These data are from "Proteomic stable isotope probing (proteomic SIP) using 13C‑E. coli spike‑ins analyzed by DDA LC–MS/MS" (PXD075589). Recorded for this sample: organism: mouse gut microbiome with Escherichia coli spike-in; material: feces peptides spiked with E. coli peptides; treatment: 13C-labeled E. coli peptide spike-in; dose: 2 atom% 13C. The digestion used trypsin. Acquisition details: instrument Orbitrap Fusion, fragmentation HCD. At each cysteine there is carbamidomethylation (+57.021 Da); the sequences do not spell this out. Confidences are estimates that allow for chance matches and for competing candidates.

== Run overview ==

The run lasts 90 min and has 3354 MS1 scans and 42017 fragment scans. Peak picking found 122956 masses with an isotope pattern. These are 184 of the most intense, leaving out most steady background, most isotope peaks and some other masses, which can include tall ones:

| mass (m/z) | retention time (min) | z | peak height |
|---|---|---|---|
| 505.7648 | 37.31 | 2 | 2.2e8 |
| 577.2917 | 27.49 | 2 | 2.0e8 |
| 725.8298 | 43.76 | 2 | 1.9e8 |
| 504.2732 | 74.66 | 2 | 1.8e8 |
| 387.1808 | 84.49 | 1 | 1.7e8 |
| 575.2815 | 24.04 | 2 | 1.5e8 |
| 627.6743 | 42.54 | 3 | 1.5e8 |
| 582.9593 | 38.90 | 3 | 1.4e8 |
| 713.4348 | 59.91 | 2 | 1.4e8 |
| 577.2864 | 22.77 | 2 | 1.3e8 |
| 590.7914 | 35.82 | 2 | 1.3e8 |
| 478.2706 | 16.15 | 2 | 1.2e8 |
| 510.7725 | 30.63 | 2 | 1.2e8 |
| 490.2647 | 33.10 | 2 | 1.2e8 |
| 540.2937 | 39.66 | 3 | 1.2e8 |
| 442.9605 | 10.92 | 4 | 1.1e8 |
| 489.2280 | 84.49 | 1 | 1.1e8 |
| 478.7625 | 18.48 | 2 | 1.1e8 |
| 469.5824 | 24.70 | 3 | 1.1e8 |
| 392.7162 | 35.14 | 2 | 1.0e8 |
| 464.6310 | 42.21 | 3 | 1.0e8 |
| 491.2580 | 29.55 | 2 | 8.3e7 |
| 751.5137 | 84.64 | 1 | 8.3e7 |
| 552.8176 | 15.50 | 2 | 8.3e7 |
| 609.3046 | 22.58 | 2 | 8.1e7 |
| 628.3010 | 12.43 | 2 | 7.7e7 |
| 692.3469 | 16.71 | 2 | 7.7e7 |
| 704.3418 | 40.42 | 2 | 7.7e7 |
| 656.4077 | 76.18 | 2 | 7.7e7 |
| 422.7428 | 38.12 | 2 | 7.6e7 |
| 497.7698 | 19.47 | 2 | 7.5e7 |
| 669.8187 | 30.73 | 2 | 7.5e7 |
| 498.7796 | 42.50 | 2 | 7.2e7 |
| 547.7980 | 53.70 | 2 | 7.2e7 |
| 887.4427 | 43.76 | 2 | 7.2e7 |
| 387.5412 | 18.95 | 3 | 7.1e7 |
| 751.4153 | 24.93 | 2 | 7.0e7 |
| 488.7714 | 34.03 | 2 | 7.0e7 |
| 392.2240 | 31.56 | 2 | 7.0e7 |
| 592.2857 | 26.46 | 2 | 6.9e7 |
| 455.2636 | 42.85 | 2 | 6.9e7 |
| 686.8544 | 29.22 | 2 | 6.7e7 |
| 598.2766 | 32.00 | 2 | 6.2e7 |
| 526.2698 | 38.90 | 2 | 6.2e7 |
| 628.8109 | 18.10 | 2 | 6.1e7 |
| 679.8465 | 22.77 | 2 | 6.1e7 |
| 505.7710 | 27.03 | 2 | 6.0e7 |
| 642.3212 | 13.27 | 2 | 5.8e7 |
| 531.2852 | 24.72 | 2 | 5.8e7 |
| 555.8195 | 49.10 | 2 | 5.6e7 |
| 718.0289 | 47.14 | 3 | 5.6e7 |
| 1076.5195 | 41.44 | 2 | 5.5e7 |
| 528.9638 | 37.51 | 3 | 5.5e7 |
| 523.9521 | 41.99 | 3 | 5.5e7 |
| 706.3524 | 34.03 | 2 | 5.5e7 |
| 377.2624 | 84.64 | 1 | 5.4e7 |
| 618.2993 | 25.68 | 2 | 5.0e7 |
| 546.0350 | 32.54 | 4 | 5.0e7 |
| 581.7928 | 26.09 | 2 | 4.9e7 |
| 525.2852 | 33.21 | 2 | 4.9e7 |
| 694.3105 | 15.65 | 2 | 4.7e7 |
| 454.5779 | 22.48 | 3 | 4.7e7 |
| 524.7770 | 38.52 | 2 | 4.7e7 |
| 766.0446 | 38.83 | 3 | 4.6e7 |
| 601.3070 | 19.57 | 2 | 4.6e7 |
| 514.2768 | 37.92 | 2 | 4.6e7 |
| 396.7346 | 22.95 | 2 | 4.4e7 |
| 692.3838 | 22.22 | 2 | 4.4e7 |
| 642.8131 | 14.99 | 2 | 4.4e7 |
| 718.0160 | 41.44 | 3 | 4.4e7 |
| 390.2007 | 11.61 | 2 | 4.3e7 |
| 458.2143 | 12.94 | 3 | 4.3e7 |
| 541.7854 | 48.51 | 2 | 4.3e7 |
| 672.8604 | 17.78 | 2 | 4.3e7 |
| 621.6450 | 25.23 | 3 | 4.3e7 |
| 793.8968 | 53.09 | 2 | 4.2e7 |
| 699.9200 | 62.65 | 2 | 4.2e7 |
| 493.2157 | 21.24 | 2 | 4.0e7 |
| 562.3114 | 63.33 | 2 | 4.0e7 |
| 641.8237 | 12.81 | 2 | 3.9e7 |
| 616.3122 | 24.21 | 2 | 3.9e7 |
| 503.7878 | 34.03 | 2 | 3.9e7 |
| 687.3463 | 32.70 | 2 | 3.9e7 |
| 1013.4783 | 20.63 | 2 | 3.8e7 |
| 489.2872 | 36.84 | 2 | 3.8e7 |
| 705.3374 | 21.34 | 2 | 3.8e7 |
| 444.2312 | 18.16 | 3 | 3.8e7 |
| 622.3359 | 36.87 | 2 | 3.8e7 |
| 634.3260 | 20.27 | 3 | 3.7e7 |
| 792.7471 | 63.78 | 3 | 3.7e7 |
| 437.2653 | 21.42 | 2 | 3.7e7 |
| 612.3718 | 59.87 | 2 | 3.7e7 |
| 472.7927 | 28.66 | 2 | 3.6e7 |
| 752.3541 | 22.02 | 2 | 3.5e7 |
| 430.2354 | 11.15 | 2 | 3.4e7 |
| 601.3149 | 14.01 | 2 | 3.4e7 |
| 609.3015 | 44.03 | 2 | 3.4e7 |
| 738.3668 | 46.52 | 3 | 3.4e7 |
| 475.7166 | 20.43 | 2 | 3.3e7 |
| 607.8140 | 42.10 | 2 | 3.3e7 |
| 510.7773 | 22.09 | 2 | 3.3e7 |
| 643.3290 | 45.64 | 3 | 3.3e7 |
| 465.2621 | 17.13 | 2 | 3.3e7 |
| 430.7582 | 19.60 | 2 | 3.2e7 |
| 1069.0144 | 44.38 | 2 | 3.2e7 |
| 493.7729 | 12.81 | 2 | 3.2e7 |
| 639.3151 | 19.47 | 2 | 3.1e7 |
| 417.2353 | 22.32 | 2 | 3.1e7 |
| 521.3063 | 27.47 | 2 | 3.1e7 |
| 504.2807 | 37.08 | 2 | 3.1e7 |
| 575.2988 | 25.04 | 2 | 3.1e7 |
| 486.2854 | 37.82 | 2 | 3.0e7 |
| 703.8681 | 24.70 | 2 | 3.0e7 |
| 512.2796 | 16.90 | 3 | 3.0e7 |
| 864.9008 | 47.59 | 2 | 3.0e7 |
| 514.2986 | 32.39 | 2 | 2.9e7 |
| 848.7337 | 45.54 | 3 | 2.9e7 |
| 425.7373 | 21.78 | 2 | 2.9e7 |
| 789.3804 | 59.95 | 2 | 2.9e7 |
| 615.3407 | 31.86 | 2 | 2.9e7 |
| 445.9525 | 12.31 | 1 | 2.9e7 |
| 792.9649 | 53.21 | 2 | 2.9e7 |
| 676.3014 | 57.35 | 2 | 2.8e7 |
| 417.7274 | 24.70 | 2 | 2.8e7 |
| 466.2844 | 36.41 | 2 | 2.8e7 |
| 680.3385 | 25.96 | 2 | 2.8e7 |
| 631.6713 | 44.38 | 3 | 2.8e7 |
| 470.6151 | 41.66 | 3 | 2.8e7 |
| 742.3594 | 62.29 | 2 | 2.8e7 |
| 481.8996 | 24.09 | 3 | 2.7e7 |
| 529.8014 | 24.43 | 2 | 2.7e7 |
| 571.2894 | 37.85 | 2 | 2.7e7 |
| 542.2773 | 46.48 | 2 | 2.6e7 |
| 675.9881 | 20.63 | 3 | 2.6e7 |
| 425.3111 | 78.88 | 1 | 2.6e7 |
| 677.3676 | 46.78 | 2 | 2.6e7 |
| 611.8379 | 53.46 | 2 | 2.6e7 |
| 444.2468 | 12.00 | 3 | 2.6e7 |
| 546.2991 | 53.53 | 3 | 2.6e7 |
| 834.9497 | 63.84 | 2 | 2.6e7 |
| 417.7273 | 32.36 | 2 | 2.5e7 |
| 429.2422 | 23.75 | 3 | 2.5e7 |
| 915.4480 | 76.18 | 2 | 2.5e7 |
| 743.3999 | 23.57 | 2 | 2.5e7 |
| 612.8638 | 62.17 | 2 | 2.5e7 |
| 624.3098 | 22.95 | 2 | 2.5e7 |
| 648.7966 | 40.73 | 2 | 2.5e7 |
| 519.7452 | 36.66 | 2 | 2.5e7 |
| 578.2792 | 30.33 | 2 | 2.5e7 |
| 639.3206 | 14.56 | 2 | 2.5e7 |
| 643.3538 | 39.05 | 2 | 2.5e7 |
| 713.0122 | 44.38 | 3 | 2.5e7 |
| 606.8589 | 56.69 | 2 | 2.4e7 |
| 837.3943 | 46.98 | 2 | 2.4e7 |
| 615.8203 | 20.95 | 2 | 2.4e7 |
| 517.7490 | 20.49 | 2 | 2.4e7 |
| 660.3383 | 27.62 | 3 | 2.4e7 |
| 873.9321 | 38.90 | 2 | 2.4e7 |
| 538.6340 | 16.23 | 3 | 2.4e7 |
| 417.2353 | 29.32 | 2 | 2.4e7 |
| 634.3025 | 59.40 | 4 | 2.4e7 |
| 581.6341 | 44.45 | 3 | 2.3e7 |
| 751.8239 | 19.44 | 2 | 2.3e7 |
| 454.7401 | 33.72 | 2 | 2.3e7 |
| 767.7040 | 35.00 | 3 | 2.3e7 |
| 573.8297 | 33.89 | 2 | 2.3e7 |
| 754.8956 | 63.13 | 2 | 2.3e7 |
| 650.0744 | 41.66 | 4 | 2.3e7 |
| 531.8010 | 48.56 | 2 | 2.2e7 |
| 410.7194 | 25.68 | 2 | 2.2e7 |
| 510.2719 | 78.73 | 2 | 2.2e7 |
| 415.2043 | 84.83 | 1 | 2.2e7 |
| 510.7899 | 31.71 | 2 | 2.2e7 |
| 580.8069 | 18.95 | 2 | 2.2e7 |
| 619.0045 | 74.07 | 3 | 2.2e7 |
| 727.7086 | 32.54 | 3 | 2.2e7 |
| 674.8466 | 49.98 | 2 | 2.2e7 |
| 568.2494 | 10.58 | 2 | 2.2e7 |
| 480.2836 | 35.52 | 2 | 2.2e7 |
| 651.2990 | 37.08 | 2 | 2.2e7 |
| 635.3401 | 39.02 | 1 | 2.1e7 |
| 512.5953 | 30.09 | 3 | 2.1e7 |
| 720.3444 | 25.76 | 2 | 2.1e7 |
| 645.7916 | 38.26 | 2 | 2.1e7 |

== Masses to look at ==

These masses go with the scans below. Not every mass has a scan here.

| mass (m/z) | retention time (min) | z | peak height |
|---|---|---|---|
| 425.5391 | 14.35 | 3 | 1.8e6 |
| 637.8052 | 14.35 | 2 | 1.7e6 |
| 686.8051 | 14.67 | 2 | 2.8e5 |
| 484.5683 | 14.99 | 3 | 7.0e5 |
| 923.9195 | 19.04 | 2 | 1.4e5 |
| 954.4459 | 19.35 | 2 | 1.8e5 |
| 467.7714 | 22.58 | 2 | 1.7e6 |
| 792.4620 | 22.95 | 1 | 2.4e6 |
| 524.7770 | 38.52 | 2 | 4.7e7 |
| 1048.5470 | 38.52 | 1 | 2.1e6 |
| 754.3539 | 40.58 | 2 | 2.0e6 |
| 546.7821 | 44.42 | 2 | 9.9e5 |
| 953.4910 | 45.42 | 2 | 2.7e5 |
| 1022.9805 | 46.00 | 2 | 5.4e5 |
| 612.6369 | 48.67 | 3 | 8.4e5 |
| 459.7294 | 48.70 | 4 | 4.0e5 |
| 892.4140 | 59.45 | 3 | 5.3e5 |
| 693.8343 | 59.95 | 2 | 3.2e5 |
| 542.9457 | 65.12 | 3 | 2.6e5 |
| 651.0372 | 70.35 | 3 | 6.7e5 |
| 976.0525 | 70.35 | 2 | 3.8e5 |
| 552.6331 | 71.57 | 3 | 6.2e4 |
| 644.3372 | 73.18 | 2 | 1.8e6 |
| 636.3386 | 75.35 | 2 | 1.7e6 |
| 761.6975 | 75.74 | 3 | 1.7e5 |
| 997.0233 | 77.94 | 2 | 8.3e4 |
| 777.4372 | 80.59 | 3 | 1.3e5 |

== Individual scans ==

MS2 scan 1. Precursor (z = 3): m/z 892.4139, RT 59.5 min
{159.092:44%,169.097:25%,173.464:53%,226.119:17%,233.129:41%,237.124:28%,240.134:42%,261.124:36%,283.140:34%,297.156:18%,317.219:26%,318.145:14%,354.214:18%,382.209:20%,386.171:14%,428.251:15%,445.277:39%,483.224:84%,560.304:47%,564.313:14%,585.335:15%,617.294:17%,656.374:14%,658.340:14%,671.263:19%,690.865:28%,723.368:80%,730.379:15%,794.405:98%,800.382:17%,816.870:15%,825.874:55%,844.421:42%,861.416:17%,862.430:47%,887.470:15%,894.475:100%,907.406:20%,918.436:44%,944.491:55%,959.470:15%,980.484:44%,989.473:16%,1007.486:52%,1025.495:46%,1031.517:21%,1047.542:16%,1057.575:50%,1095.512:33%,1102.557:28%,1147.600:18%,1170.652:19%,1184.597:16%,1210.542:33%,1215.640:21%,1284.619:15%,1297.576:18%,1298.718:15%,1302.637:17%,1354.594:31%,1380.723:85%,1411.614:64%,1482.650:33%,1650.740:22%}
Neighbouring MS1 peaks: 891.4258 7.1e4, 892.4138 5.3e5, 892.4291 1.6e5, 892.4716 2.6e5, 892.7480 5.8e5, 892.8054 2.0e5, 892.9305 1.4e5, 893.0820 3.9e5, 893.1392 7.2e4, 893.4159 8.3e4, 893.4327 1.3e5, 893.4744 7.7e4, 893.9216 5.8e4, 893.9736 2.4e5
Marked peaks:
- y3+ +GIK, 317.219
- y4+ +Q, 445.277
- y5+ +D, 560.304
- y6+ +Y, 723.368
- y7+ +A, 794.405
- y8+ +W, 980.484
- y9+ +D, 1095.512
- y10+ +D, 1210.542
- y11+ +S, 1297.576
- y12+ +G, 1354.594
- y13+ +G, 1411.614
- y14+ +A, 1482.650
- y16+ +PA, 1650.740
- y16++, 825.874
- y17++ +Y, 907.406
- b9+, 862.430
- b10+ +Y, 1025.495
- y4-NH3+, 428.251
- y16-H2O++, 816.870
- b9-H2O+, 844.421
- b10-H2O+, 1007.486
- a2+, 237.124
- int(PA), 169.097
- int(PGA), 226.119
- int(YP-CO), 233.129
- int(PAA), 240.134
- int(YP), 261.124
- int(GPGA), 283.140
- int(PAAG), 297.156
- int(YGP), 318.145
- imm. W, 159.092
ID: TYGPGATTIYPAAGGSDDWAYDQGIK
Confidence: high

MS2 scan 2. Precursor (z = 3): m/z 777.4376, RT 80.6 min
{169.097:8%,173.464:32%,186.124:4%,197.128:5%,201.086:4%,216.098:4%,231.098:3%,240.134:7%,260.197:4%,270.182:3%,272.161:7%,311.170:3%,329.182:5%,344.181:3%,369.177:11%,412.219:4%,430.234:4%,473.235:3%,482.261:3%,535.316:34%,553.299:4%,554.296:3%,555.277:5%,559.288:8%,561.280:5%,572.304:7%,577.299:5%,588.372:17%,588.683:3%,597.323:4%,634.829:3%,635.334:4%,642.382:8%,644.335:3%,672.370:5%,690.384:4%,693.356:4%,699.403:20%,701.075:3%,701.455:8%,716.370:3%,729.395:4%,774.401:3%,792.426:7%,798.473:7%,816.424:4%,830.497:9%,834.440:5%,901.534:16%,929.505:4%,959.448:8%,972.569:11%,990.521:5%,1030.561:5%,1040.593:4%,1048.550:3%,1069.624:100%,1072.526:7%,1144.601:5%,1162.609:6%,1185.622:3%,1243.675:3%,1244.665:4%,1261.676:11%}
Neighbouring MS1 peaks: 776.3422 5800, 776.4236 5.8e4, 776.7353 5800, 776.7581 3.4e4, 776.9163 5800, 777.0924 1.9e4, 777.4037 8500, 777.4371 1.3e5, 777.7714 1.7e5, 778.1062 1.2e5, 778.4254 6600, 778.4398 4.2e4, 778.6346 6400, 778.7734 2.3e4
Marked peaks:
- y2+ +LK, 260.197
- y6+, 588.372
- y7+ +L, 701.455
- y8+ +E, 830.497
- y9+ +A, 901.534
- y10+ +A, 972.569
- y11+ +P, 1069.624
- y11++, 535.316
- b3+ +SAI, 272.161
- b4+ +G, 329.182
- b5+ +T, 430.234
- b6+ +F, 577.299
- b7+ +L, 690.384
- b9+ +GS, 834.440
- b12+ +LTN, 1162.609
- b13+ +V, 1261.676
- b4-H2O+, 311.170
- b5-H2O+, 412.219
- b6-H2O+, 559.288
- b7-H2O+, 672.370
- b8-H2O+, 729.395
- b9-H2O+, 816.424
- b10-H2O+, 929.505
- b11-H2O+, 1030.561
- b12-H2O+, 1144.601
- b13-H2O+, 1243.675
- int(PA), 169.097
- int(VP), 197.128
- int(AE), 201.086
- int(TN), 216.098
- int(PAA), 240.134
- int(PAAE), 369.177
- int(PAAEL), 482.261
ID: SAIGTFLGSLTNVPAAELGATVLK
Confidence: high

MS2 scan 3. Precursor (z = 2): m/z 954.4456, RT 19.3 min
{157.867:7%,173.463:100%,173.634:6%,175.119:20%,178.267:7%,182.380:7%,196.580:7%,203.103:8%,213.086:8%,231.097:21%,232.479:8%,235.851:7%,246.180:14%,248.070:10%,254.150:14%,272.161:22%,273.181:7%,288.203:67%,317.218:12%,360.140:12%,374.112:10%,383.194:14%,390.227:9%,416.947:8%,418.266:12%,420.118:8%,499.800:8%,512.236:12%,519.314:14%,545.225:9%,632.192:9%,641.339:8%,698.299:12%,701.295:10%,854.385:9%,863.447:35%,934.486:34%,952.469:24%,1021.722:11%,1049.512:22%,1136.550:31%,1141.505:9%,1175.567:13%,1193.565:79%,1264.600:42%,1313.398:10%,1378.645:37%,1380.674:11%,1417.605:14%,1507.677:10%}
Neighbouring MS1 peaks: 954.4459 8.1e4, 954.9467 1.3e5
Marked peaks:
- y2+ +VK, 246.180
- y3+ +A, 317.218
- y4+ +T, 418.266
- y5+ +T, 519.314
- y9+, 863.447
- y10+ +A, 934.486
- y11+ +D, 1049.512
- y12+ +S, 1136.550
- y13+ +G, 1193.565
- y14+ +A, 1264.600
- y15+ +N, 1378.645
- y16+ +E, 1507.677
- b3+ +GLT, 272.161
- b3-H2O+, 254.150
- b4-H2O+, 383.194
- b5-H2O+, 512.236
- b7-NH3+, 698.299
- int(TT), 203.103
- int(TE-H2O), 213.086
- int(TE), 231.097
- int(TEE), 360.140
ID: GLTEENAGSDAGGTETTAVK
Confidence: high

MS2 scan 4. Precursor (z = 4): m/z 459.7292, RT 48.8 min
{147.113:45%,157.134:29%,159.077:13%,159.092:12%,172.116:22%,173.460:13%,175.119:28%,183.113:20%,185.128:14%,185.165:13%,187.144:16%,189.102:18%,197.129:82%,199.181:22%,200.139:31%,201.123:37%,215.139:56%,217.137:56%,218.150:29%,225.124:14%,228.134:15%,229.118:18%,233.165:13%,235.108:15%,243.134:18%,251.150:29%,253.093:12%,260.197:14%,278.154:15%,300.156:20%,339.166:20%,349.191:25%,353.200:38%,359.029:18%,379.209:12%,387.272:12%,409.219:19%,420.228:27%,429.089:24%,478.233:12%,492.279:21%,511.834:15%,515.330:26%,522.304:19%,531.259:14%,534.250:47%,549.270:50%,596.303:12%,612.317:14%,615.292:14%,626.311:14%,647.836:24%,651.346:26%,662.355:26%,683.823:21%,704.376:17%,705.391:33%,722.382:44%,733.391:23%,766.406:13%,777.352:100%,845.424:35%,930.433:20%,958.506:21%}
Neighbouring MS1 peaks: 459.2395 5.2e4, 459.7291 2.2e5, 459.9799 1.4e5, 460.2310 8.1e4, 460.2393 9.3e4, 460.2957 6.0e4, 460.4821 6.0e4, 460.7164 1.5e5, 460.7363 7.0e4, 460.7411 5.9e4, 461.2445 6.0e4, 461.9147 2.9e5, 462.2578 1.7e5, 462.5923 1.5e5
Marked peaks:
- y1+ +K, 147.113
- y2+ +A, 218.150
- y3+ +M, 349.191
- y4+ +E, 478.233
- y5+ +H, 615.292
- y8+ +DTV, 930.433
- y9++ +H, 534.250
- y11++ +AI, 626.311
- y12++ +D, 683.823
- b2+ +EL, 243.134
- y2-H2O+, 200.139
- y2-NH3+, 201.123
- y15-NH3++, 845.424
- b2-H2O+, 225.124
- b3-H2O+, 339.166
- a2+, 215.139
- int(LDA), 300.156
ID: ELNLDAIHDTVHEMAK
Confidence: high

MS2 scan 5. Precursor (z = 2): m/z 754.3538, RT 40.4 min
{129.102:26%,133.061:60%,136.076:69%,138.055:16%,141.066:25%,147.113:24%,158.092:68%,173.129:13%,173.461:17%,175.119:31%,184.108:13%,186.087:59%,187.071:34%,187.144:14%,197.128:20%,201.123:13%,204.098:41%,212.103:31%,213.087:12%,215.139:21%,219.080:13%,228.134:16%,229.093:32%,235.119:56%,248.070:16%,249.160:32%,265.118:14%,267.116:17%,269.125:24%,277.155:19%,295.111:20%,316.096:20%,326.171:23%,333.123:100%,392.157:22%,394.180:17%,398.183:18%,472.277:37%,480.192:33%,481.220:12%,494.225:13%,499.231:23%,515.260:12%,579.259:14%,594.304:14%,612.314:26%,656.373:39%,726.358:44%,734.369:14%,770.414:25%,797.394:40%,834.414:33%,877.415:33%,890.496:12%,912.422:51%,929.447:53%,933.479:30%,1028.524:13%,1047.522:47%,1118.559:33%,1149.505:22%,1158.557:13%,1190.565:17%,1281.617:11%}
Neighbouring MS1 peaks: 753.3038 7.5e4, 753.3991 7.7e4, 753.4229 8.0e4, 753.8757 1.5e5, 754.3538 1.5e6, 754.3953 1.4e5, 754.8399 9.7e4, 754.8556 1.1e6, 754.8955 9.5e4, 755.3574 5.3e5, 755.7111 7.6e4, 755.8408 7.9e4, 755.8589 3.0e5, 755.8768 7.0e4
Marked peaks:
- y1+ +N, 133.061
- y2+ +A, 204.098
- y8+, 929.447
- y9+ +V, 1028.524
- b2+ +NA, 186.087
- b3+ +M[Oxidation], 333.123
- b4+ +F, 480.192
- b5+ +V, 579.259
- b10+, 1190.565
- y2-NH3+, 187.071
- y8-NH3+, 912.422
- y10-NH3+, 1158.557
- b3-CH4SO+, 269.125
- b3-NH3+, 316.096
- b5-CH4SO+, 515.260
- b6-CH4SO+, 612.314
- b7-H2O++, 398.183
- a2+, 158.092
- int(M[Oxidation]FV), 394.180
- int(PHYT), 499.231
- int(PHYTLN), 726.358
- imm. Y, 136.076
ID: NAM[Oxidation]FVPHYTLNAN
Confidence: high

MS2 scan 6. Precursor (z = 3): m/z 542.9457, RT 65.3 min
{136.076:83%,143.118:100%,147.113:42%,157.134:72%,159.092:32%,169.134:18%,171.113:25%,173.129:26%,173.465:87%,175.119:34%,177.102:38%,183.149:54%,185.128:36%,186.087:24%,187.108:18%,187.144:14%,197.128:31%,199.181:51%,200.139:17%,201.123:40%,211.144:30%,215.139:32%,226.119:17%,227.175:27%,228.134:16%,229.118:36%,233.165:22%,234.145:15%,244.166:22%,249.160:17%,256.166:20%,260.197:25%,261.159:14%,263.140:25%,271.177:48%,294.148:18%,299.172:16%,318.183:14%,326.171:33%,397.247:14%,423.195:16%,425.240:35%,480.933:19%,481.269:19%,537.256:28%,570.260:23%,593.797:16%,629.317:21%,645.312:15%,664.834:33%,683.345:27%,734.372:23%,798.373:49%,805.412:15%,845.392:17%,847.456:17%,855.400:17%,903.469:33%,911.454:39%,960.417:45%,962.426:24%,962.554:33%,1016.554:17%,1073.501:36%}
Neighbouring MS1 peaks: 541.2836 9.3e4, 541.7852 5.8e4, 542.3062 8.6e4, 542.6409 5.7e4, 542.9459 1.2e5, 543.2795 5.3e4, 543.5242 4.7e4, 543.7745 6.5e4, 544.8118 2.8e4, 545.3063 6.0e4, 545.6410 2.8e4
Marked peaks:
- y1+ +R, 175.119
- y5+, 645.312
- y7+ +AE, 845.392
- y7++, 423.195
- y8+ +D, 960.417
- y9+ +I, 1073.501
- y9++, 537.256
- y10++ +I, 593.797
- y11++ +A, 629.317
- y12++ +A, 664.834
- b3+ +AGG, 186.087
- b4+ +I, 299.172
- a4+, 271.177
ID: AGGIAAIIDAEHAFDR
Confidence: high

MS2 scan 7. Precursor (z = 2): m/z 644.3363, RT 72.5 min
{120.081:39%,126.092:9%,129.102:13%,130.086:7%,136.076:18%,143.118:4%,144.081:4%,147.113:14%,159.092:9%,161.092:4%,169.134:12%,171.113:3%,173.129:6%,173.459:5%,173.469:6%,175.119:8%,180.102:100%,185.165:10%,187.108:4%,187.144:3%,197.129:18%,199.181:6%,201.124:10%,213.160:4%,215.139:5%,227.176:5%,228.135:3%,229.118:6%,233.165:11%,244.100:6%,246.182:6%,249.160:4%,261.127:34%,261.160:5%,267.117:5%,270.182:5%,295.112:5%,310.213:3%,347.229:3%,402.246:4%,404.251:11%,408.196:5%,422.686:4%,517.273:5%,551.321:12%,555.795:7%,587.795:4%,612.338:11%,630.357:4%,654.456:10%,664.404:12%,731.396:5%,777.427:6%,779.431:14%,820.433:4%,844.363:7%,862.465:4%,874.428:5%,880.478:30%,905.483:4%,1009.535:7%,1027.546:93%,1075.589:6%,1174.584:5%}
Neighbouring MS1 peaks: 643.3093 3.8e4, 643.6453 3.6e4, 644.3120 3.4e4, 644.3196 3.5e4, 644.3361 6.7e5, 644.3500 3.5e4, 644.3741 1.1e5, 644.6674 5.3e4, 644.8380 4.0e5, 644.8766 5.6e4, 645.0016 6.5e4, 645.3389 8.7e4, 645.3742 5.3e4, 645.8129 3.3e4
Marked peaks:
- y1+ +K, 147.113
- y2+ +V, 246.182
- y3+ +T, 347.229
- y4+ +G, 404.251
- y5+ +F, 551.321
- y6+ +L, 664.404
- y7+ +D, 779.431
- y8+ +T, 880.478
- y9+ +F, 1027.546
- y10+ +M[Oxidation], 1174.584
- y10++, 587.795
- b2+ +LM[Oxidation], 261.127
- b3+ +F, 408.196
- y1-H2O+, 129.102
- y1-NH3+, 130.086
- y8-H2O+, 862.465
- y9-H2O+, 1009.535
- y10-CH4SO++, 555.795
- b2-CH4SO+, 197.129
- precursor-CH4SO++, 612.338
- int(TV-CO), 173.129
- int(TV), 201.124
- int(DL), 229.118
- int(LF-CO), 233.165
- int(LF), 261.160
- int(M[Oxidation]F-CO), 267.117
- int(M[Oxidation]F), 295.112
- imm. F, 120.081
ID: LM[Oxidation]FTDLFGTVK
Confidence: high

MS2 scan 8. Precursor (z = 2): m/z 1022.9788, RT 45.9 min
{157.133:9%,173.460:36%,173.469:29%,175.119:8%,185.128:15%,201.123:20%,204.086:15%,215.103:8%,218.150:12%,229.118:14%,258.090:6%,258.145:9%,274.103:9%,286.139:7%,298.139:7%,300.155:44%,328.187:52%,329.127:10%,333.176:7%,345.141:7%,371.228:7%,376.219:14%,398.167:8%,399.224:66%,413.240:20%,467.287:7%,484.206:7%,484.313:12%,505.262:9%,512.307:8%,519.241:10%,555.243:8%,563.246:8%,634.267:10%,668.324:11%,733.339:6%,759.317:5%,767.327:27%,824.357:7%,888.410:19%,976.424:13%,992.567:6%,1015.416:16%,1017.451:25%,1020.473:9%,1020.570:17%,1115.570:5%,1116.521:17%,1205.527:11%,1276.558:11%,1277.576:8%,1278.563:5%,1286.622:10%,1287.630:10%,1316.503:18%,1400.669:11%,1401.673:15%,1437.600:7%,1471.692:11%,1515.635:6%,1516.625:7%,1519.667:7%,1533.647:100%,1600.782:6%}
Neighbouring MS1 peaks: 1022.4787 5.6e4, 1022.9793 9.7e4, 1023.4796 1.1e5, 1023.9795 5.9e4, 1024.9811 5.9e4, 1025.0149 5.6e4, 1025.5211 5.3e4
Marked peaks:
- y2+ +AK, 218.150
- y3+ +D, 333.176
- y5+ +GE, 519.241
- y6+ +D, 634.267
- y7+ +V, 733.339
- y9+ +NE, 976.424
- y11+ +TQ, 1205.527
- y12+ +A, 1276.558
- y14+ +PC, 1533.647
- y14++, 767.327
- b2+ +VD, 215.103
- b3+ +I, 328.187
- b4+ +A, 399.224
- b5+ +L, 512.307
- y2-NH3+, 201.123
- y14-H2O+, 1515.635
- y14-NH3+, 1516.625
- a4+, 371.228
- a5+, 484.313
- int(DIA), 300.155
- int(PCA), 329.127
- int(DIAL), 413.240
ID: VDIALPCATQNEVDGEDAK
Confidence: high

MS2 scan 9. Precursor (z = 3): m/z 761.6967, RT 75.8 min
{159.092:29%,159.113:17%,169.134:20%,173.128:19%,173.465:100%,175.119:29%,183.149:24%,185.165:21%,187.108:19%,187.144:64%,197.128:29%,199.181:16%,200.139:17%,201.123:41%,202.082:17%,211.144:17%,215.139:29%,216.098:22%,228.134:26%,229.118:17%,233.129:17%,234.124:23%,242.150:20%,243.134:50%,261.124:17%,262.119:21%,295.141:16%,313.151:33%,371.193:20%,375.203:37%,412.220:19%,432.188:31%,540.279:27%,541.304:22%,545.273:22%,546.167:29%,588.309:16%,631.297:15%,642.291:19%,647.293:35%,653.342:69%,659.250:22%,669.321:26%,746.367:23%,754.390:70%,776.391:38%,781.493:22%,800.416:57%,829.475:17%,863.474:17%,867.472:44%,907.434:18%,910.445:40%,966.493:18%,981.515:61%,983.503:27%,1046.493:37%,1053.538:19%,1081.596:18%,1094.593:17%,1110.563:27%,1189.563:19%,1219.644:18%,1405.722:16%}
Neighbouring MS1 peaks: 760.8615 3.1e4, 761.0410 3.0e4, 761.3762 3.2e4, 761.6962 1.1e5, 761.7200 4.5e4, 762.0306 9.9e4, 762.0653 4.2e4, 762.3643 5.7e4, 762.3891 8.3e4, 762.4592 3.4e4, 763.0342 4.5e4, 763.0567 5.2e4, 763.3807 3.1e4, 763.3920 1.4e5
Marked peaks:
- y1+ +R, 175.119
- y5+, 588.309
- y8+ +MTS, 907.434
- b3+ +LGA, 242.150
ID: LGAGAFVCGEETALMTSIEGNR
Confidence: low

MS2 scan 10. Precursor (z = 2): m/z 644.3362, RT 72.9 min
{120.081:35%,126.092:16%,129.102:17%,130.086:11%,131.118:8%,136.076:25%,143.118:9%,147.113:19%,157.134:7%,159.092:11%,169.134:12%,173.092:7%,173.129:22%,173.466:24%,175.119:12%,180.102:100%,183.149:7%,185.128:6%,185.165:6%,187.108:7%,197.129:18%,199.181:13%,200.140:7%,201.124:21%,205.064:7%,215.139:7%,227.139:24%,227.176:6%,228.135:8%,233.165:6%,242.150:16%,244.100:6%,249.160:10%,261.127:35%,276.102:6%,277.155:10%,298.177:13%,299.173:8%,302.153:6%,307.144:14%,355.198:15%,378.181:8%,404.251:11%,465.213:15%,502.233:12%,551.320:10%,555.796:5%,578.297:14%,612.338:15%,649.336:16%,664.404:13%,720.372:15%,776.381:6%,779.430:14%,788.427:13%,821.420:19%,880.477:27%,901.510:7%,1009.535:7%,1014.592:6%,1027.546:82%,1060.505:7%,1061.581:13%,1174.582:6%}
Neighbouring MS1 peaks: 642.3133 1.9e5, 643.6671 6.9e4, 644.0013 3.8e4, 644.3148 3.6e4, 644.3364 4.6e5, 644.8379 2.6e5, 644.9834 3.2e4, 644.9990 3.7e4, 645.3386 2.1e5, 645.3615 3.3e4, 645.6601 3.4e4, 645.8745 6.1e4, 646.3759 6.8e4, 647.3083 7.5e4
The same precursor as scan 7 and at about the same time. The peaks in common include that scan's y1+, y4+, y5+, y6+, y7+, y8+, y9+ and y10+.
Marked peaks:
- y1+ +K, 147.113
- y4+ +GTV, 404.251
- y5+ +F, 551.320
- y6+ +L, 664.404
- y7+ +D, 779.430
- y8+ +T, 880.477
- y9+ +F, 1027.546
- y10+ +M[Oxidation], 1174.582
- b2+ +LM[Oxidation], 261.127
- y1-H2O+, 129.102
- y1-NH3+, 130.086
- y9-H2O+, 1009.535
- b2-CH4SO+, 197.129
- precursor-CH4SO++, 612.338
- imm. F, 120.081
ID: LM[Oxidation]FTDLFGTVK
Confidence: high

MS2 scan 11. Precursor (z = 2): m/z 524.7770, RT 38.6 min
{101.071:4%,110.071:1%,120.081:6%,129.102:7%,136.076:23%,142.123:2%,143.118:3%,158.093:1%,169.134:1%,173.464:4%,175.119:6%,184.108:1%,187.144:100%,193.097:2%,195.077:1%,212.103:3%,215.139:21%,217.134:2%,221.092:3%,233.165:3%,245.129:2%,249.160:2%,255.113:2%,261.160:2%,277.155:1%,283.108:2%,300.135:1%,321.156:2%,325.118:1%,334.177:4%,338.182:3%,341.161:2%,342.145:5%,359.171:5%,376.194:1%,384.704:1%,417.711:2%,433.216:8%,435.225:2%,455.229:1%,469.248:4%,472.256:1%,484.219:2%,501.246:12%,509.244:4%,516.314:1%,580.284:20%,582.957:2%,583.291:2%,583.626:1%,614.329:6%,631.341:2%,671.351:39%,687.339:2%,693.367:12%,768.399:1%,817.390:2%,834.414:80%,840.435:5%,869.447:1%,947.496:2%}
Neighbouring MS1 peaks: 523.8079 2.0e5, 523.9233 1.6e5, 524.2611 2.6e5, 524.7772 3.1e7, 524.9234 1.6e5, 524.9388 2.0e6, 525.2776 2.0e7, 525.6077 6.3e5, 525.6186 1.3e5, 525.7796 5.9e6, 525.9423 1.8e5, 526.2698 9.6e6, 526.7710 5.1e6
Marked peaks:
- y1+ +R, 175.119
- y2+ +Y, 338.182
- y3+ +Y, 501.246
- y4+ +I, 614.329
- y5+ +G, 671.351
- y6+ +Y, 834.414
- y6++, 417.711
- y7+ +L, 947.496
- b2+ +TL, 215.139
- b4+ +YG, 435.225
- y1-NH3+, 158.093
- y2-NH3+, 321.156
- y3-NH3+, 484.219
- y6-NH3+, 817.390
- b6-H2O+, 693.367
- a2+, 187.144
- int(YG-CO), 193.097
- int(YG), 221.092
- int(LY-CO), 249.160
- int(LY), 277.155
- int(LYG), 334.177
- imm. Y, 136.076
ID: TLYGIYYR
Confidence: high

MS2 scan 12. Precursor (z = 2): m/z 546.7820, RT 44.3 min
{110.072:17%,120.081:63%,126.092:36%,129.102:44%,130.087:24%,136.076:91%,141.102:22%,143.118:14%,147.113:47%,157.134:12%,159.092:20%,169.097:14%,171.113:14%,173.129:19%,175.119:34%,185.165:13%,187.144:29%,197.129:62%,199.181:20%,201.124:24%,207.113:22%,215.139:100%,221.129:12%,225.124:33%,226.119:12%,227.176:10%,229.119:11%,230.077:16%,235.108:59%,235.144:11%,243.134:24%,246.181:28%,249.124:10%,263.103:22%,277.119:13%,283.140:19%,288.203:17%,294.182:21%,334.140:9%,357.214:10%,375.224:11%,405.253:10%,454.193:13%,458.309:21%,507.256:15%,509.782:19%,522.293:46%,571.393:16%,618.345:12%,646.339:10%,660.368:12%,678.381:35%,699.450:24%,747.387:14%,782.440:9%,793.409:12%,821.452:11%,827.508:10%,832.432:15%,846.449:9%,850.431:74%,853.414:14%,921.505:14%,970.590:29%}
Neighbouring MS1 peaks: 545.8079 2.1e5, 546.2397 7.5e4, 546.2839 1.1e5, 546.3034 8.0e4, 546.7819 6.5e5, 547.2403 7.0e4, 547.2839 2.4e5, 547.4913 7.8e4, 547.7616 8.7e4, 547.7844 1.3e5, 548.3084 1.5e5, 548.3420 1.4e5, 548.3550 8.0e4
Marked peaks:
- y1+ +K, 147.113
- y2+ +V, 246.181
- y3+ +E, 375.224
- y4+ +F, 522.293
- y6+ +GV, 678.381
- y7+ +D, 793.409
- y8+ +G, 850.431
- b2+ +EL, 243.134
- y1-H2O+, 129.102
- y1-NH3+, 130.087
- y3-H2O+, 357.214
- y6-H2O+, 660.368
- b2-H2O+, 225.124
- b5-H2O+, 454.193
- a2+, 215.139
- int(GDG), 230.077
- imm. F, 120.081
ID: ELGDGVFEVK
Confidence: high

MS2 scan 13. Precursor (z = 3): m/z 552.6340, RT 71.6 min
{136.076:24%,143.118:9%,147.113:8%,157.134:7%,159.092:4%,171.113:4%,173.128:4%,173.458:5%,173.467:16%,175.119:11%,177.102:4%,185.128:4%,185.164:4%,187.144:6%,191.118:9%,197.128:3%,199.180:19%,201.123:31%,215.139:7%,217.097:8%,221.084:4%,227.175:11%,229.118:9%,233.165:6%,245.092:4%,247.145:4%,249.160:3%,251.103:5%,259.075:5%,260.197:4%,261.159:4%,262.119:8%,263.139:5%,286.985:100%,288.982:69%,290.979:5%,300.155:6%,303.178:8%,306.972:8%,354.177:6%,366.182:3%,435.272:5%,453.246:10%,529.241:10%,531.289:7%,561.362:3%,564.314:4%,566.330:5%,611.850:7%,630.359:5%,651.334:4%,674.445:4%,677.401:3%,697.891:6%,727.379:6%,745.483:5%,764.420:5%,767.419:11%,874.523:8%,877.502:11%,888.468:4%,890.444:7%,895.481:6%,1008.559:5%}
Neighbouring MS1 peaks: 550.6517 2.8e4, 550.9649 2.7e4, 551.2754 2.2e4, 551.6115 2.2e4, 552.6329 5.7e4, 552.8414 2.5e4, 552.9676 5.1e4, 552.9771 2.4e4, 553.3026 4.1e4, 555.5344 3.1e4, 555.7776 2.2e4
Marked peaks: no assignments
ID: unknown

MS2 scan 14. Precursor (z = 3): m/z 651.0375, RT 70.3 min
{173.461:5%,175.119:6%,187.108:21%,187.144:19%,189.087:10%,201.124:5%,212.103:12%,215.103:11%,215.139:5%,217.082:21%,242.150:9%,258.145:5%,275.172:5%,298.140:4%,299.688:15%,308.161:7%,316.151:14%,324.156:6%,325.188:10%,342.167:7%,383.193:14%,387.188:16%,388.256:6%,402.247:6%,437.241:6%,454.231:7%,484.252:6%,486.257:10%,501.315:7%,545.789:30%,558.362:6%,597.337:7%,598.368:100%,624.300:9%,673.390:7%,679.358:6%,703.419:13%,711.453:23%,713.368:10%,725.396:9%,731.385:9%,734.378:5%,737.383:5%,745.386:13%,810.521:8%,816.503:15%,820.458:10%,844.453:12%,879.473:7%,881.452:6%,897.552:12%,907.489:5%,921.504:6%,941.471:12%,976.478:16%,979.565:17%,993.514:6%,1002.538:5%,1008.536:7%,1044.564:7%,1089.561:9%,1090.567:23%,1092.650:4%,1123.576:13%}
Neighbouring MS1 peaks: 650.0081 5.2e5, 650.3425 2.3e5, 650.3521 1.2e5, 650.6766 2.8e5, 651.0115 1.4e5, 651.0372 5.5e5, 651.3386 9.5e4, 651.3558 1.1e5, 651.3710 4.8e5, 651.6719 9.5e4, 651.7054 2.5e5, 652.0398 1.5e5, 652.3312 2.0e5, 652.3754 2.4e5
Marked peaks:
- y1+ +R, 175.119
- y3+ +IN, 402.247
- y4+ +V, 501.315
- y5+ +P, 598.368
- y5++, 299.688
- y6+ +I, 711.453
- y7+ +V, 810.521
- y8+ +S, 897.552
- b2+ +LQ, 242.150
- b4+ +NQ, 484.252
- b5+ +L, 597.337
- b6+ +Q, 725.396
- b8+ +TD, 941.471
- b10-H2O+, 1123.576
ID: LQNQLQTDLSVIPVINR
Confidence: high
Apparently also in the isolation window: SEVAVPGIDASTFDGIIQK, 3+, precursor 649.67. Ions: b2+ 217.082, y2+ 275.172, b3+ 316.151, b4+ 387.188, y3+ 388.256, b5+ 486.257, y5+ 558.362, y6+ 673.390, y7+ 820.458, y8+ 921.504, y9+ 1008.536

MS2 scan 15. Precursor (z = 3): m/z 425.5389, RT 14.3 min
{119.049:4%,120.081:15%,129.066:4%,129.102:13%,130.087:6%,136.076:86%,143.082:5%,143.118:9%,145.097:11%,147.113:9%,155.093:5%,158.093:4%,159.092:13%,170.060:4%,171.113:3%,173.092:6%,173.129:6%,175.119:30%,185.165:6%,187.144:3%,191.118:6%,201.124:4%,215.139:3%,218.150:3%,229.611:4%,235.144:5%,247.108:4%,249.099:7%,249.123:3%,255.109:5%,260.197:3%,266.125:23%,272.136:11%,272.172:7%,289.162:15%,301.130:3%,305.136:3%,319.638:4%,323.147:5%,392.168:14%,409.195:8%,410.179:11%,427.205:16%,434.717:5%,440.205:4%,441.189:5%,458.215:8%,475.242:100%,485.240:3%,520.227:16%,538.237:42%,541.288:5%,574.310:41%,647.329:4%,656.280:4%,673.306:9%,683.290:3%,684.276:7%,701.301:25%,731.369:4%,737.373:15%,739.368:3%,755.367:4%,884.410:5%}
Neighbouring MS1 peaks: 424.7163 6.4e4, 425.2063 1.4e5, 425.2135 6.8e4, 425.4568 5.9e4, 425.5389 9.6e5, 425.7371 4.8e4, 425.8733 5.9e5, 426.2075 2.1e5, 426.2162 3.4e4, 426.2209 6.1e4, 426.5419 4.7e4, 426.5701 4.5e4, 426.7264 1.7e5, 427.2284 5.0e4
Marked peaks:
- y1+ +R, 175.119
- y2+ +N, 289.162
- y3+ +W, 475.242
- y4+ +V, 574.310
- y5+ +Y, 737.373
- b2+ +HQ, 266.125
- b3+ +G, 323.147
- b4+ +S, 410.179
- b5+ +Q, 538.237
- b6+ +Y, 701.301
- y1-NH3+, 158.093
- y2-NH3+, 272.136
- y3-NH3+, 458.215
- y3-NH3++, 229.611
- b2-NH3+, 249.099
- b3-H2O+, 305.136
- b4-H2O+, 392.168
- b5-H2O+, 520.227
- b6-H2O+, 683.290
- b6-NH3+, 684.276
- a6+, 673.306
- int(WN), 301.130
- imm. Y, 136.076
- imm. W, 159.092
ID: HQGSQYVWNR
Confidence: high

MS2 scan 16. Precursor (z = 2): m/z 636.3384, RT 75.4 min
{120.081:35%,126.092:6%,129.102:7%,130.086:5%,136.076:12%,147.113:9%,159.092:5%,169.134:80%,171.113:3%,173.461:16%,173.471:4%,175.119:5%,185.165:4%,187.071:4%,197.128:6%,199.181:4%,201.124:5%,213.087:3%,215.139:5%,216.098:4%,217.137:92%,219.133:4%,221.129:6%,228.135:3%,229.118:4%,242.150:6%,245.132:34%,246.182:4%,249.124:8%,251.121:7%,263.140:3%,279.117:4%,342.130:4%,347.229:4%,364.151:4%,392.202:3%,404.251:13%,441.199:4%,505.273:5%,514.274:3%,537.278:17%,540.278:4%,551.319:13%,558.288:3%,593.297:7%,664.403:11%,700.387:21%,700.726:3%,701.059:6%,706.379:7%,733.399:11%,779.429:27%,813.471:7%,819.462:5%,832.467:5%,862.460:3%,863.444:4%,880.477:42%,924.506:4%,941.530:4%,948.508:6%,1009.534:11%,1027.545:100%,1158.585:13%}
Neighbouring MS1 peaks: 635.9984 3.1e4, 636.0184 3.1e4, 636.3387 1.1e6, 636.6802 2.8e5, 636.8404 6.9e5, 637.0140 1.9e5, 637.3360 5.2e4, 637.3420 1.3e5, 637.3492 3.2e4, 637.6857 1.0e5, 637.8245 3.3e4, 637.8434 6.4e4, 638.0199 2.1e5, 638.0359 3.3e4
Compared with scan 10, the neutral mass is about 16.00 Da lighter. Shared peaks include scan 10's y1+, y4+, y5+, y6+, y7+, y8+ and y9+. Moved by the same mass: that scan's b2+ to 245.132, y10+ to 1158.585.
Marked peaks:
- y1+ +K, 147.113
- y2+ +V, 246.182
- y3+ +T, 347.229
- y4+ +G, 404.251
- y5+ +F, 551.319
- y6+ +L, 664.403
- y7+ +D, 779.429
- y8+ +T, 880.477
- y9+ +F, 1027.545
- y9++, 514.274
- y10+ +M, 1158.585
- b2+ +LM, 245.132
- b3+ +F, 392.202
- y1-H2O+, 129.102
- y1-NH3+, 130.086
- y8-H2O+, 862.460
- y8-NH3+, 863.444
- y9-H2O+, 1009.534
- y9-H2O++, 505.273
- a2+, 217.137
- int(TV), 201.124
- int(FT-CO), 221.129
- int(DL), 229.118
- int(FT), 249.124
- int(MF-CO), 251.121
- int(MF), 279.117
- int(FTD), 364.151
- imm. F, 120.081
ID: LMFTDLFGTVK
Confidence: high

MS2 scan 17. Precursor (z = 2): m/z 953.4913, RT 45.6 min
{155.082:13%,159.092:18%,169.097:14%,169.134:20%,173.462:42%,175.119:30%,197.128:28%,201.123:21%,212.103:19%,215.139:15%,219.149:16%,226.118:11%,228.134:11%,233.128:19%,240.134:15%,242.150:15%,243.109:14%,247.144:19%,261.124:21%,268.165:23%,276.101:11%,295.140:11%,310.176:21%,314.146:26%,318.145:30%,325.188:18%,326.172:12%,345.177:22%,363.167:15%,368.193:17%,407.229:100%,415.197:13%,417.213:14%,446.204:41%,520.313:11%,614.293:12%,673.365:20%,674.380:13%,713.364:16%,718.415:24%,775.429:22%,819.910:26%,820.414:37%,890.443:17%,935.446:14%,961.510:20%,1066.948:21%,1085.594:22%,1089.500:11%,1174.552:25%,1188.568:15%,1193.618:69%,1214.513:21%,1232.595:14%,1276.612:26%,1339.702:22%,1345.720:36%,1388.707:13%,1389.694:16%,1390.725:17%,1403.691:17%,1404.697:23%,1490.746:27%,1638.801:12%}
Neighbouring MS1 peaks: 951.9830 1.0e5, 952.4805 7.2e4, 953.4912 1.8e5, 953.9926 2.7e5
Marked peaks:
- y2+ +YK, 310.176
- y3+ +P, 407.229
- y4+ +L, 520.313
- y6+ +PT, 718.415
- y10+, 1193.618
- y14+, 1638.801
- y14++, 819.910
- b2+ +VP, 197.128
- b3+ +A, 268.165
- b7+, 713.364
- b11+, 1188.568
- a2+, 169.134
- int(APG), 226.118
- int(PGY), 318.145
- int(PGYQ), 446.204
- int(PAPGYQ), 614.293
- y14++ iso1, 820.414
ID: VPAPGYQPTYNPTLPYK
Confidence: fairly high

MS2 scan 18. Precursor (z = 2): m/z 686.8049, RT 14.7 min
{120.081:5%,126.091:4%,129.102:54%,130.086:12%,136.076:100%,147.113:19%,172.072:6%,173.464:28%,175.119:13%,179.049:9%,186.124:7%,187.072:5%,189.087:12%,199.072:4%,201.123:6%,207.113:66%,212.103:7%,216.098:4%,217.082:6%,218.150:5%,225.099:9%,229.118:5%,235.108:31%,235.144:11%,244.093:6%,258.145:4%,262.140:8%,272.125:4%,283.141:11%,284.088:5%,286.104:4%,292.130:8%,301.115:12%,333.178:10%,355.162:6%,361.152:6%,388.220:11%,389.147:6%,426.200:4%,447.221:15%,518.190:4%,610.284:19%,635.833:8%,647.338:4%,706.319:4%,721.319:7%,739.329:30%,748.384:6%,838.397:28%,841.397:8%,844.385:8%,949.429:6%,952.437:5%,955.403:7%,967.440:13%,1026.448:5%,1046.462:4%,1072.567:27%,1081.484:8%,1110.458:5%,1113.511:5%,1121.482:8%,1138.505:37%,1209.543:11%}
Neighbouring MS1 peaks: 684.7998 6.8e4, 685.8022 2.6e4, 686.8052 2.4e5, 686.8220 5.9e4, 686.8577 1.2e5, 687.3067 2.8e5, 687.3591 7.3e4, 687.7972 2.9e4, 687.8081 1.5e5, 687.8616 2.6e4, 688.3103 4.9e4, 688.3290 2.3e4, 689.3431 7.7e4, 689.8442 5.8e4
Marked peaks:
- y1+ +K, 147.113
- y3+ +GE, 333.178
- y4+ +N, 447.221
- y5+ +Y, 610.284
- y6+ +E, 739.329
- y7+ +V, 838.397
- y8+ +E, 967.440
- y9+ +N, 1081.484
- y10+ +G, 1138.505
- y11+ +A, 1209.543
- b2+ +YA, 235.108
- b3+ +G, 292.130
- y1-H2O+, 129.102
- y1-NH3+, 130.086
- y2-H2O+, 258.145
- y6-H2O+, 721.319
- y8-H2O+, 949.429
- y10-NH3+, 1121.482
- b4-NH3+, 389.147
- b5-NH3+, 518.190
- a2+, 207.113
- int(GN), 172.072
- int(GE), 187.072
- int(EV-CO), 201.123
- int(NE-CO), 216.098
- int(EV), 229.118
- int(NE), 244.093
- int(GNE), 301.115
- imm. Y, 136.076
ID: YAGNEVEYNGEK
Confidence: high

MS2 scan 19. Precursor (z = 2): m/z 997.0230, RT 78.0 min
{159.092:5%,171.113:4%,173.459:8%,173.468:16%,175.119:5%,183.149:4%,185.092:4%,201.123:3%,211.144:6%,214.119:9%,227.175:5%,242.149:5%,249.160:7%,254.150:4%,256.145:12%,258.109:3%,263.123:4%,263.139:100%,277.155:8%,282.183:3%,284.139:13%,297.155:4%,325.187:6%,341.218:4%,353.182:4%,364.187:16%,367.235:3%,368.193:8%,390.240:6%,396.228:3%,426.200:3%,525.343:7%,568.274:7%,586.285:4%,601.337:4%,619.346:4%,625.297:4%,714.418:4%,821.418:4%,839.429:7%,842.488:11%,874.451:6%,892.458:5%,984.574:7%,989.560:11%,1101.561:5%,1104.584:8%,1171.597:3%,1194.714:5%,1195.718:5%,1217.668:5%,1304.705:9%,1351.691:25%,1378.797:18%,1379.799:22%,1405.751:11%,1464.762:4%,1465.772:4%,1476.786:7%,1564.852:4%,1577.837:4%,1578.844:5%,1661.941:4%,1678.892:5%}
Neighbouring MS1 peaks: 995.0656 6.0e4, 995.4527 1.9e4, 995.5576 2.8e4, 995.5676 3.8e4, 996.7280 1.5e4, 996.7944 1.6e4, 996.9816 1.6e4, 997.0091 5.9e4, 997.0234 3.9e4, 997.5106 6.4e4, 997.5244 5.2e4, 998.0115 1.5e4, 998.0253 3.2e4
Marked peaks:
- y1+ +R, 175.119
- y7+, 842.488
- y8+ +F, 989.560
- y9+ +D, 1104.584
- y10+ +L, 1217.668
- y11+ +S, 1304.705
- y12+ +T, 1405.751
- y13+ +A, 1476.786
- y14+ +T, 1577.837
- y15+ +T, 1678.892
- b4-H2O+, 297.155
- imm. W, 159.092
- y14+ iso1, 1578.844
ID: AGSVTTATSLDFPALSWLR
Confidence: high

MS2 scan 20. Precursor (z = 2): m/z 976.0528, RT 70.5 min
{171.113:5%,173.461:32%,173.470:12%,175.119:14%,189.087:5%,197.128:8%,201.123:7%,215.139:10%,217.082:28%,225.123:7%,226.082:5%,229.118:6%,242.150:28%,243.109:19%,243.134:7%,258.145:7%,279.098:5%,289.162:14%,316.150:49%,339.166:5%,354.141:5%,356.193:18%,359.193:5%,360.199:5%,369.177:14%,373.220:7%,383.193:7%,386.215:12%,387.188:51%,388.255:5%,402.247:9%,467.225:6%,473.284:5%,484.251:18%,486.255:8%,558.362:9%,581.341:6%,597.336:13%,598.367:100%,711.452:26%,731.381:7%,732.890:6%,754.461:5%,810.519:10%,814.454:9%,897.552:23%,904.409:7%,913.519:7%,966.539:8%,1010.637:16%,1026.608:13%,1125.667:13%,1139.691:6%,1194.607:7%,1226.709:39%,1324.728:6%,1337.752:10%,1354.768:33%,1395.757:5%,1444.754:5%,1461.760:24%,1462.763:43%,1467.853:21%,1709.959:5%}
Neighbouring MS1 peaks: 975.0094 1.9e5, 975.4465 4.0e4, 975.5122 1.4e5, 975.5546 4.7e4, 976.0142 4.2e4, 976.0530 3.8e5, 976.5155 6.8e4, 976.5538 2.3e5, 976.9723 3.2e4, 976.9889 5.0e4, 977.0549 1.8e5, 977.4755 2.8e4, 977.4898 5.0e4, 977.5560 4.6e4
The same neutral mass as scan 14, at another charge and at about the same time. Shared peaks include scan 14's b4+, b5+, y1+, y3+, y5+, y6+, y7+ and y8+.
Marked peaks:
- y1+ +R, 175.119
- y2+ +N, 289.162
- y3+ +I, 402.247
- y5+ +PV, 598.367
- y6+ +I, 711.452
- y7+ +V, 810.519
- y8+ +S, 897.552
- y9+ +L, 1010.637
- y10+ +D, 1125.667
- y11+ +T, 1226.709
- y12+ +Q, 1354.768
- y13+ +L, 1467.853
- y15+ +NQ, 1709.959
- b2+ +LQ, 242.150
- b3+ +N, 356.193
- b4+ +Q, 484.251
- b5+ +L, 597.336
- y5-NH3+, 581.341
- y12-NH3+, 1337.752
- b2-NH3+, 225.123
- b3-NH3+, 339.166
- b4-NH3+, 467.225
- int(TD-CO), 189.087
- int(PV), 197.128
- int(LS), 201.123
- int(TD), 217.082
- int(DL), 229.118
- int(QN), 243.109
- int(DLS), 316.150
ID: LQNQLQTDLSVIPVINR
Confidence: high

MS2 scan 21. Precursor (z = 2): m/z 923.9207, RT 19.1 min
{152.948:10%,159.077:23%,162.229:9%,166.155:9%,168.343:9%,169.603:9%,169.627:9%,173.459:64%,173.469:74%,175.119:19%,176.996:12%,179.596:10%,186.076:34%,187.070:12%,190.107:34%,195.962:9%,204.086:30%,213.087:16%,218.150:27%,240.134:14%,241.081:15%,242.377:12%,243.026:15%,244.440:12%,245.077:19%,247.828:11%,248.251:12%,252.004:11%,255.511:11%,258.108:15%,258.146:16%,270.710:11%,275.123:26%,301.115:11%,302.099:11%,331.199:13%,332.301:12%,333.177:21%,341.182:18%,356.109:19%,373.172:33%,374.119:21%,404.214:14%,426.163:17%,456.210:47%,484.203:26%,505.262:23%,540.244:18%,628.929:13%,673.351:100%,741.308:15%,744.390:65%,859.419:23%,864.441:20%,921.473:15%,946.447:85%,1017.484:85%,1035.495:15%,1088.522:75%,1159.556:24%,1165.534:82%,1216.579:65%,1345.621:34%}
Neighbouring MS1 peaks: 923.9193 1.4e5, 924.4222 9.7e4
Marked peaks:
- y2+ +AK, 218.150
- y3+ +D, 333.177
- y4+ +A, 404.214
- y5+ +T, 505.262
- y7+ +PA, 673.351
- y8+ +A, 744.390
- y9+ +D, 859.419
- y10+ +S, 946.447
- y11+ +A, 1017.484
- y12+ +A, 1088.522
- y13+ +A, 1159.556
- y14+ +G, 1216.579
- y15+ +E, 1345.621
- b2+ +TG, 159.077
- b3+ +V, 258.146
- b4+ +D, 373.172
- b3-H2O+, 240.134
- b5-H2O+, 484.203
- b8-H2O+, 741.308
- int(EG), 187.070
- int(DE), 245.077
- int(EGA), 258.108
- int(APAT), 341.182
- int(DEE-H2O), 356.109
- int(DEE), 374.119
- int(PATAD), 456.210
ID: TGVDEEGAAASDAPATADAK
Confidence: high

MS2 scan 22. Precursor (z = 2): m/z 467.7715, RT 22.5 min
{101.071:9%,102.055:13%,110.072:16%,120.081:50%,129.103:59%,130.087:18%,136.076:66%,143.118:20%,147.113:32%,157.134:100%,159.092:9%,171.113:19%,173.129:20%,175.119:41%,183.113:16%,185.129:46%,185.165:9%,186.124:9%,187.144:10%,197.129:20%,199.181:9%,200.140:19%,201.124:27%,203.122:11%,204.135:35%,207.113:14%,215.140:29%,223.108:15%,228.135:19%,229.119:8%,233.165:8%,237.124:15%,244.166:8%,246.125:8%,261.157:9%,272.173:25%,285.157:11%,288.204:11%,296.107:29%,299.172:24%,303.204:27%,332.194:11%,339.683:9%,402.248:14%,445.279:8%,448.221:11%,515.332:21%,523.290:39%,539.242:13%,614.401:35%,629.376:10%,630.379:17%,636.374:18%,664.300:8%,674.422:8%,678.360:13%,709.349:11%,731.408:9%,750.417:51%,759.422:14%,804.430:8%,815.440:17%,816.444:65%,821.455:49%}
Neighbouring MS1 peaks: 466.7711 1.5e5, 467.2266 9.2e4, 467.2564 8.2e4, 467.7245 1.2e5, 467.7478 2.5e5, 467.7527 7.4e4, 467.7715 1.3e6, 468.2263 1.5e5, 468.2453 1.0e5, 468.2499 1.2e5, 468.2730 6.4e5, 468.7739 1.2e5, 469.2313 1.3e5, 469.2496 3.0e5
Marked peaks:
- y1+ +K, 147.113
- y2+ +G, 204.135
- y3+ +V, 303.204
- y5+ +GY, 523.290
- y6+ +L, 636.374
- y7+ +N, 750.417
- y8+ +A, 821.455
- b2+ +IA, 185.129
- b3+ +N, 299.172
- b7+, 731.408
- y1-H2O+, 129.103
- y1-NH3+, 130.087
- y2-H2O+, 186.124
- y8-NH3+, 804.430
- a2+, 157.134
- int(NLG), 285.157
- int(NLGY), 448.221
- imm. Y, 136.076
ID: IANLGYVGK
Confidence: high

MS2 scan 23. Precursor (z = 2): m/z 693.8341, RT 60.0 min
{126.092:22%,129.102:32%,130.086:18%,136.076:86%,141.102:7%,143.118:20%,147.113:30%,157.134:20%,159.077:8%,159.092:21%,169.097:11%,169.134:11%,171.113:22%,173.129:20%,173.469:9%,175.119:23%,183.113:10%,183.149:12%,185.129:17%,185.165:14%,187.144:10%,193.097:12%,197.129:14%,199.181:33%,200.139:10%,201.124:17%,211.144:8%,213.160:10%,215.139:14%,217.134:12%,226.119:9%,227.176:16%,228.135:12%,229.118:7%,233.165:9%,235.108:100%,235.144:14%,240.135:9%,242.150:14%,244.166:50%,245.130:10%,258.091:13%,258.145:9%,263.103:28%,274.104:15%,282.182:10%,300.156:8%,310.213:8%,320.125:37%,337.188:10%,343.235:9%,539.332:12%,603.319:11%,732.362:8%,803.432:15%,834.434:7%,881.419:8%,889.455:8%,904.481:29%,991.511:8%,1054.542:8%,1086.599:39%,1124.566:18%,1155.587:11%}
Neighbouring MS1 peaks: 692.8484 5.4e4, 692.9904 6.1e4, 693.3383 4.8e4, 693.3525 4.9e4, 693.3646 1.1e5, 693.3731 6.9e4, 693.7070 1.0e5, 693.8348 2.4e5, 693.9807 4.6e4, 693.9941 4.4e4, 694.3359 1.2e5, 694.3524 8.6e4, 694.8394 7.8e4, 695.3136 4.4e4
Marked peaks:
- y1+ +K, 147.113
- y2+ +P, 244.166
- y3+ +V, 343.235
- y5+ +ME, 603.319
- y7+ +SI, 803.432
- y8+ +T, 904.481
- y10+ +GY, 1124.566
- b2+ +DF, 263.103
- b3+ +G, 320.125
- y1-H2O+, 129.102
- y1-NH3+, 130.086
- a2+, 235.108
- imm. Y, 136.076
ID: DFGYTSIMEVPK
Confidence: high

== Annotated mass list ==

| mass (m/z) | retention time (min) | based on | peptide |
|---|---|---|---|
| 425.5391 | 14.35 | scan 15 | HQGSQYVWNR |
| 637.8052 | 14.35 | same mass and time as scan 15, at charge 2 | HQGSQYVWNR |
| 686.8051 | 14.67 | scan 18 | YAGNEVEYNGEK |
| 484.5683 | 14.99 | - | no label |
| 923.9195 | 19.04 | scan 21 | TGVDEEGAAASDAPATADAK |
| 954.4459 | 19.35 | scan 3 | GLTEENAGSDAGGTETTAVK |
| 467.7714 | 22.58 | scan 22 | IANLGYVGK |
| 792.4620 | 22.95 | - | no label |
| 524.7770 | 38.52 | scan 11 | TLYGIYYR |
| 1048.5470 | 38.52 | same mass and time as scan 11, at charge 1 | TLYGIYYR |
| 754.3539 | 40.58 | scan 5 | NAM[Oxidation]FVPHYTLNAN |
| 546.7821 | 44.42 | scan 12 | ELGDGVFEVK |
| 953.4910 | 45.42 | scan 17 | VPAPGYQPTYNPTLPYK |
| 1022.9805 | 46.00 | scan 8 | VDIALPCATQNEVDGEDAK |
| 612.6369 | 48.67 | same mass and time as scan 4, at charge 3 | ELNLDAIHDTVHEMAK |
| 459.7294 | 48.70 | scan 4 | ELNLDAIHDTVHEMAK |
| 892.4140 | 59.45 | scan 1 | TYGPGATTIYPAAGGSDDWAYDQGIK |
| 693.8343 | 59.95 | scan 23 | DFGYTSIMEVPK |
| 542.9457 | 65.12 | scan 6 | AGGIAAIIDAEHAFDR |
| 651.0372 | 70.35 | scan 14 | LQNQLQTDLSVIPVINR |
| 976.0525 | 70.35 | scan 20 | LQNQLQTDLSVIPVINR |
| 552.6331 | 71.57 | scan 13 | no label |
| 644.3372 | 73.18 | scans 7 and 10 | LM[Oxidation]FTDLFGTVK |
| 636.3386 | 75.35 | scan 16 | LMFTDLFGTVK |
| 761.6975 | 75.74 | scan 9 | LGAGAFVCGEETALMTSIEGNR (uncertain) |
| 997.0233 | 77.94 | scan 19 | AGSVTTATSLDFPALSWLR |
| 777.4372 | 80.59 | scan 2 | SAIGTFLGSLTNVPAAELGATVLK |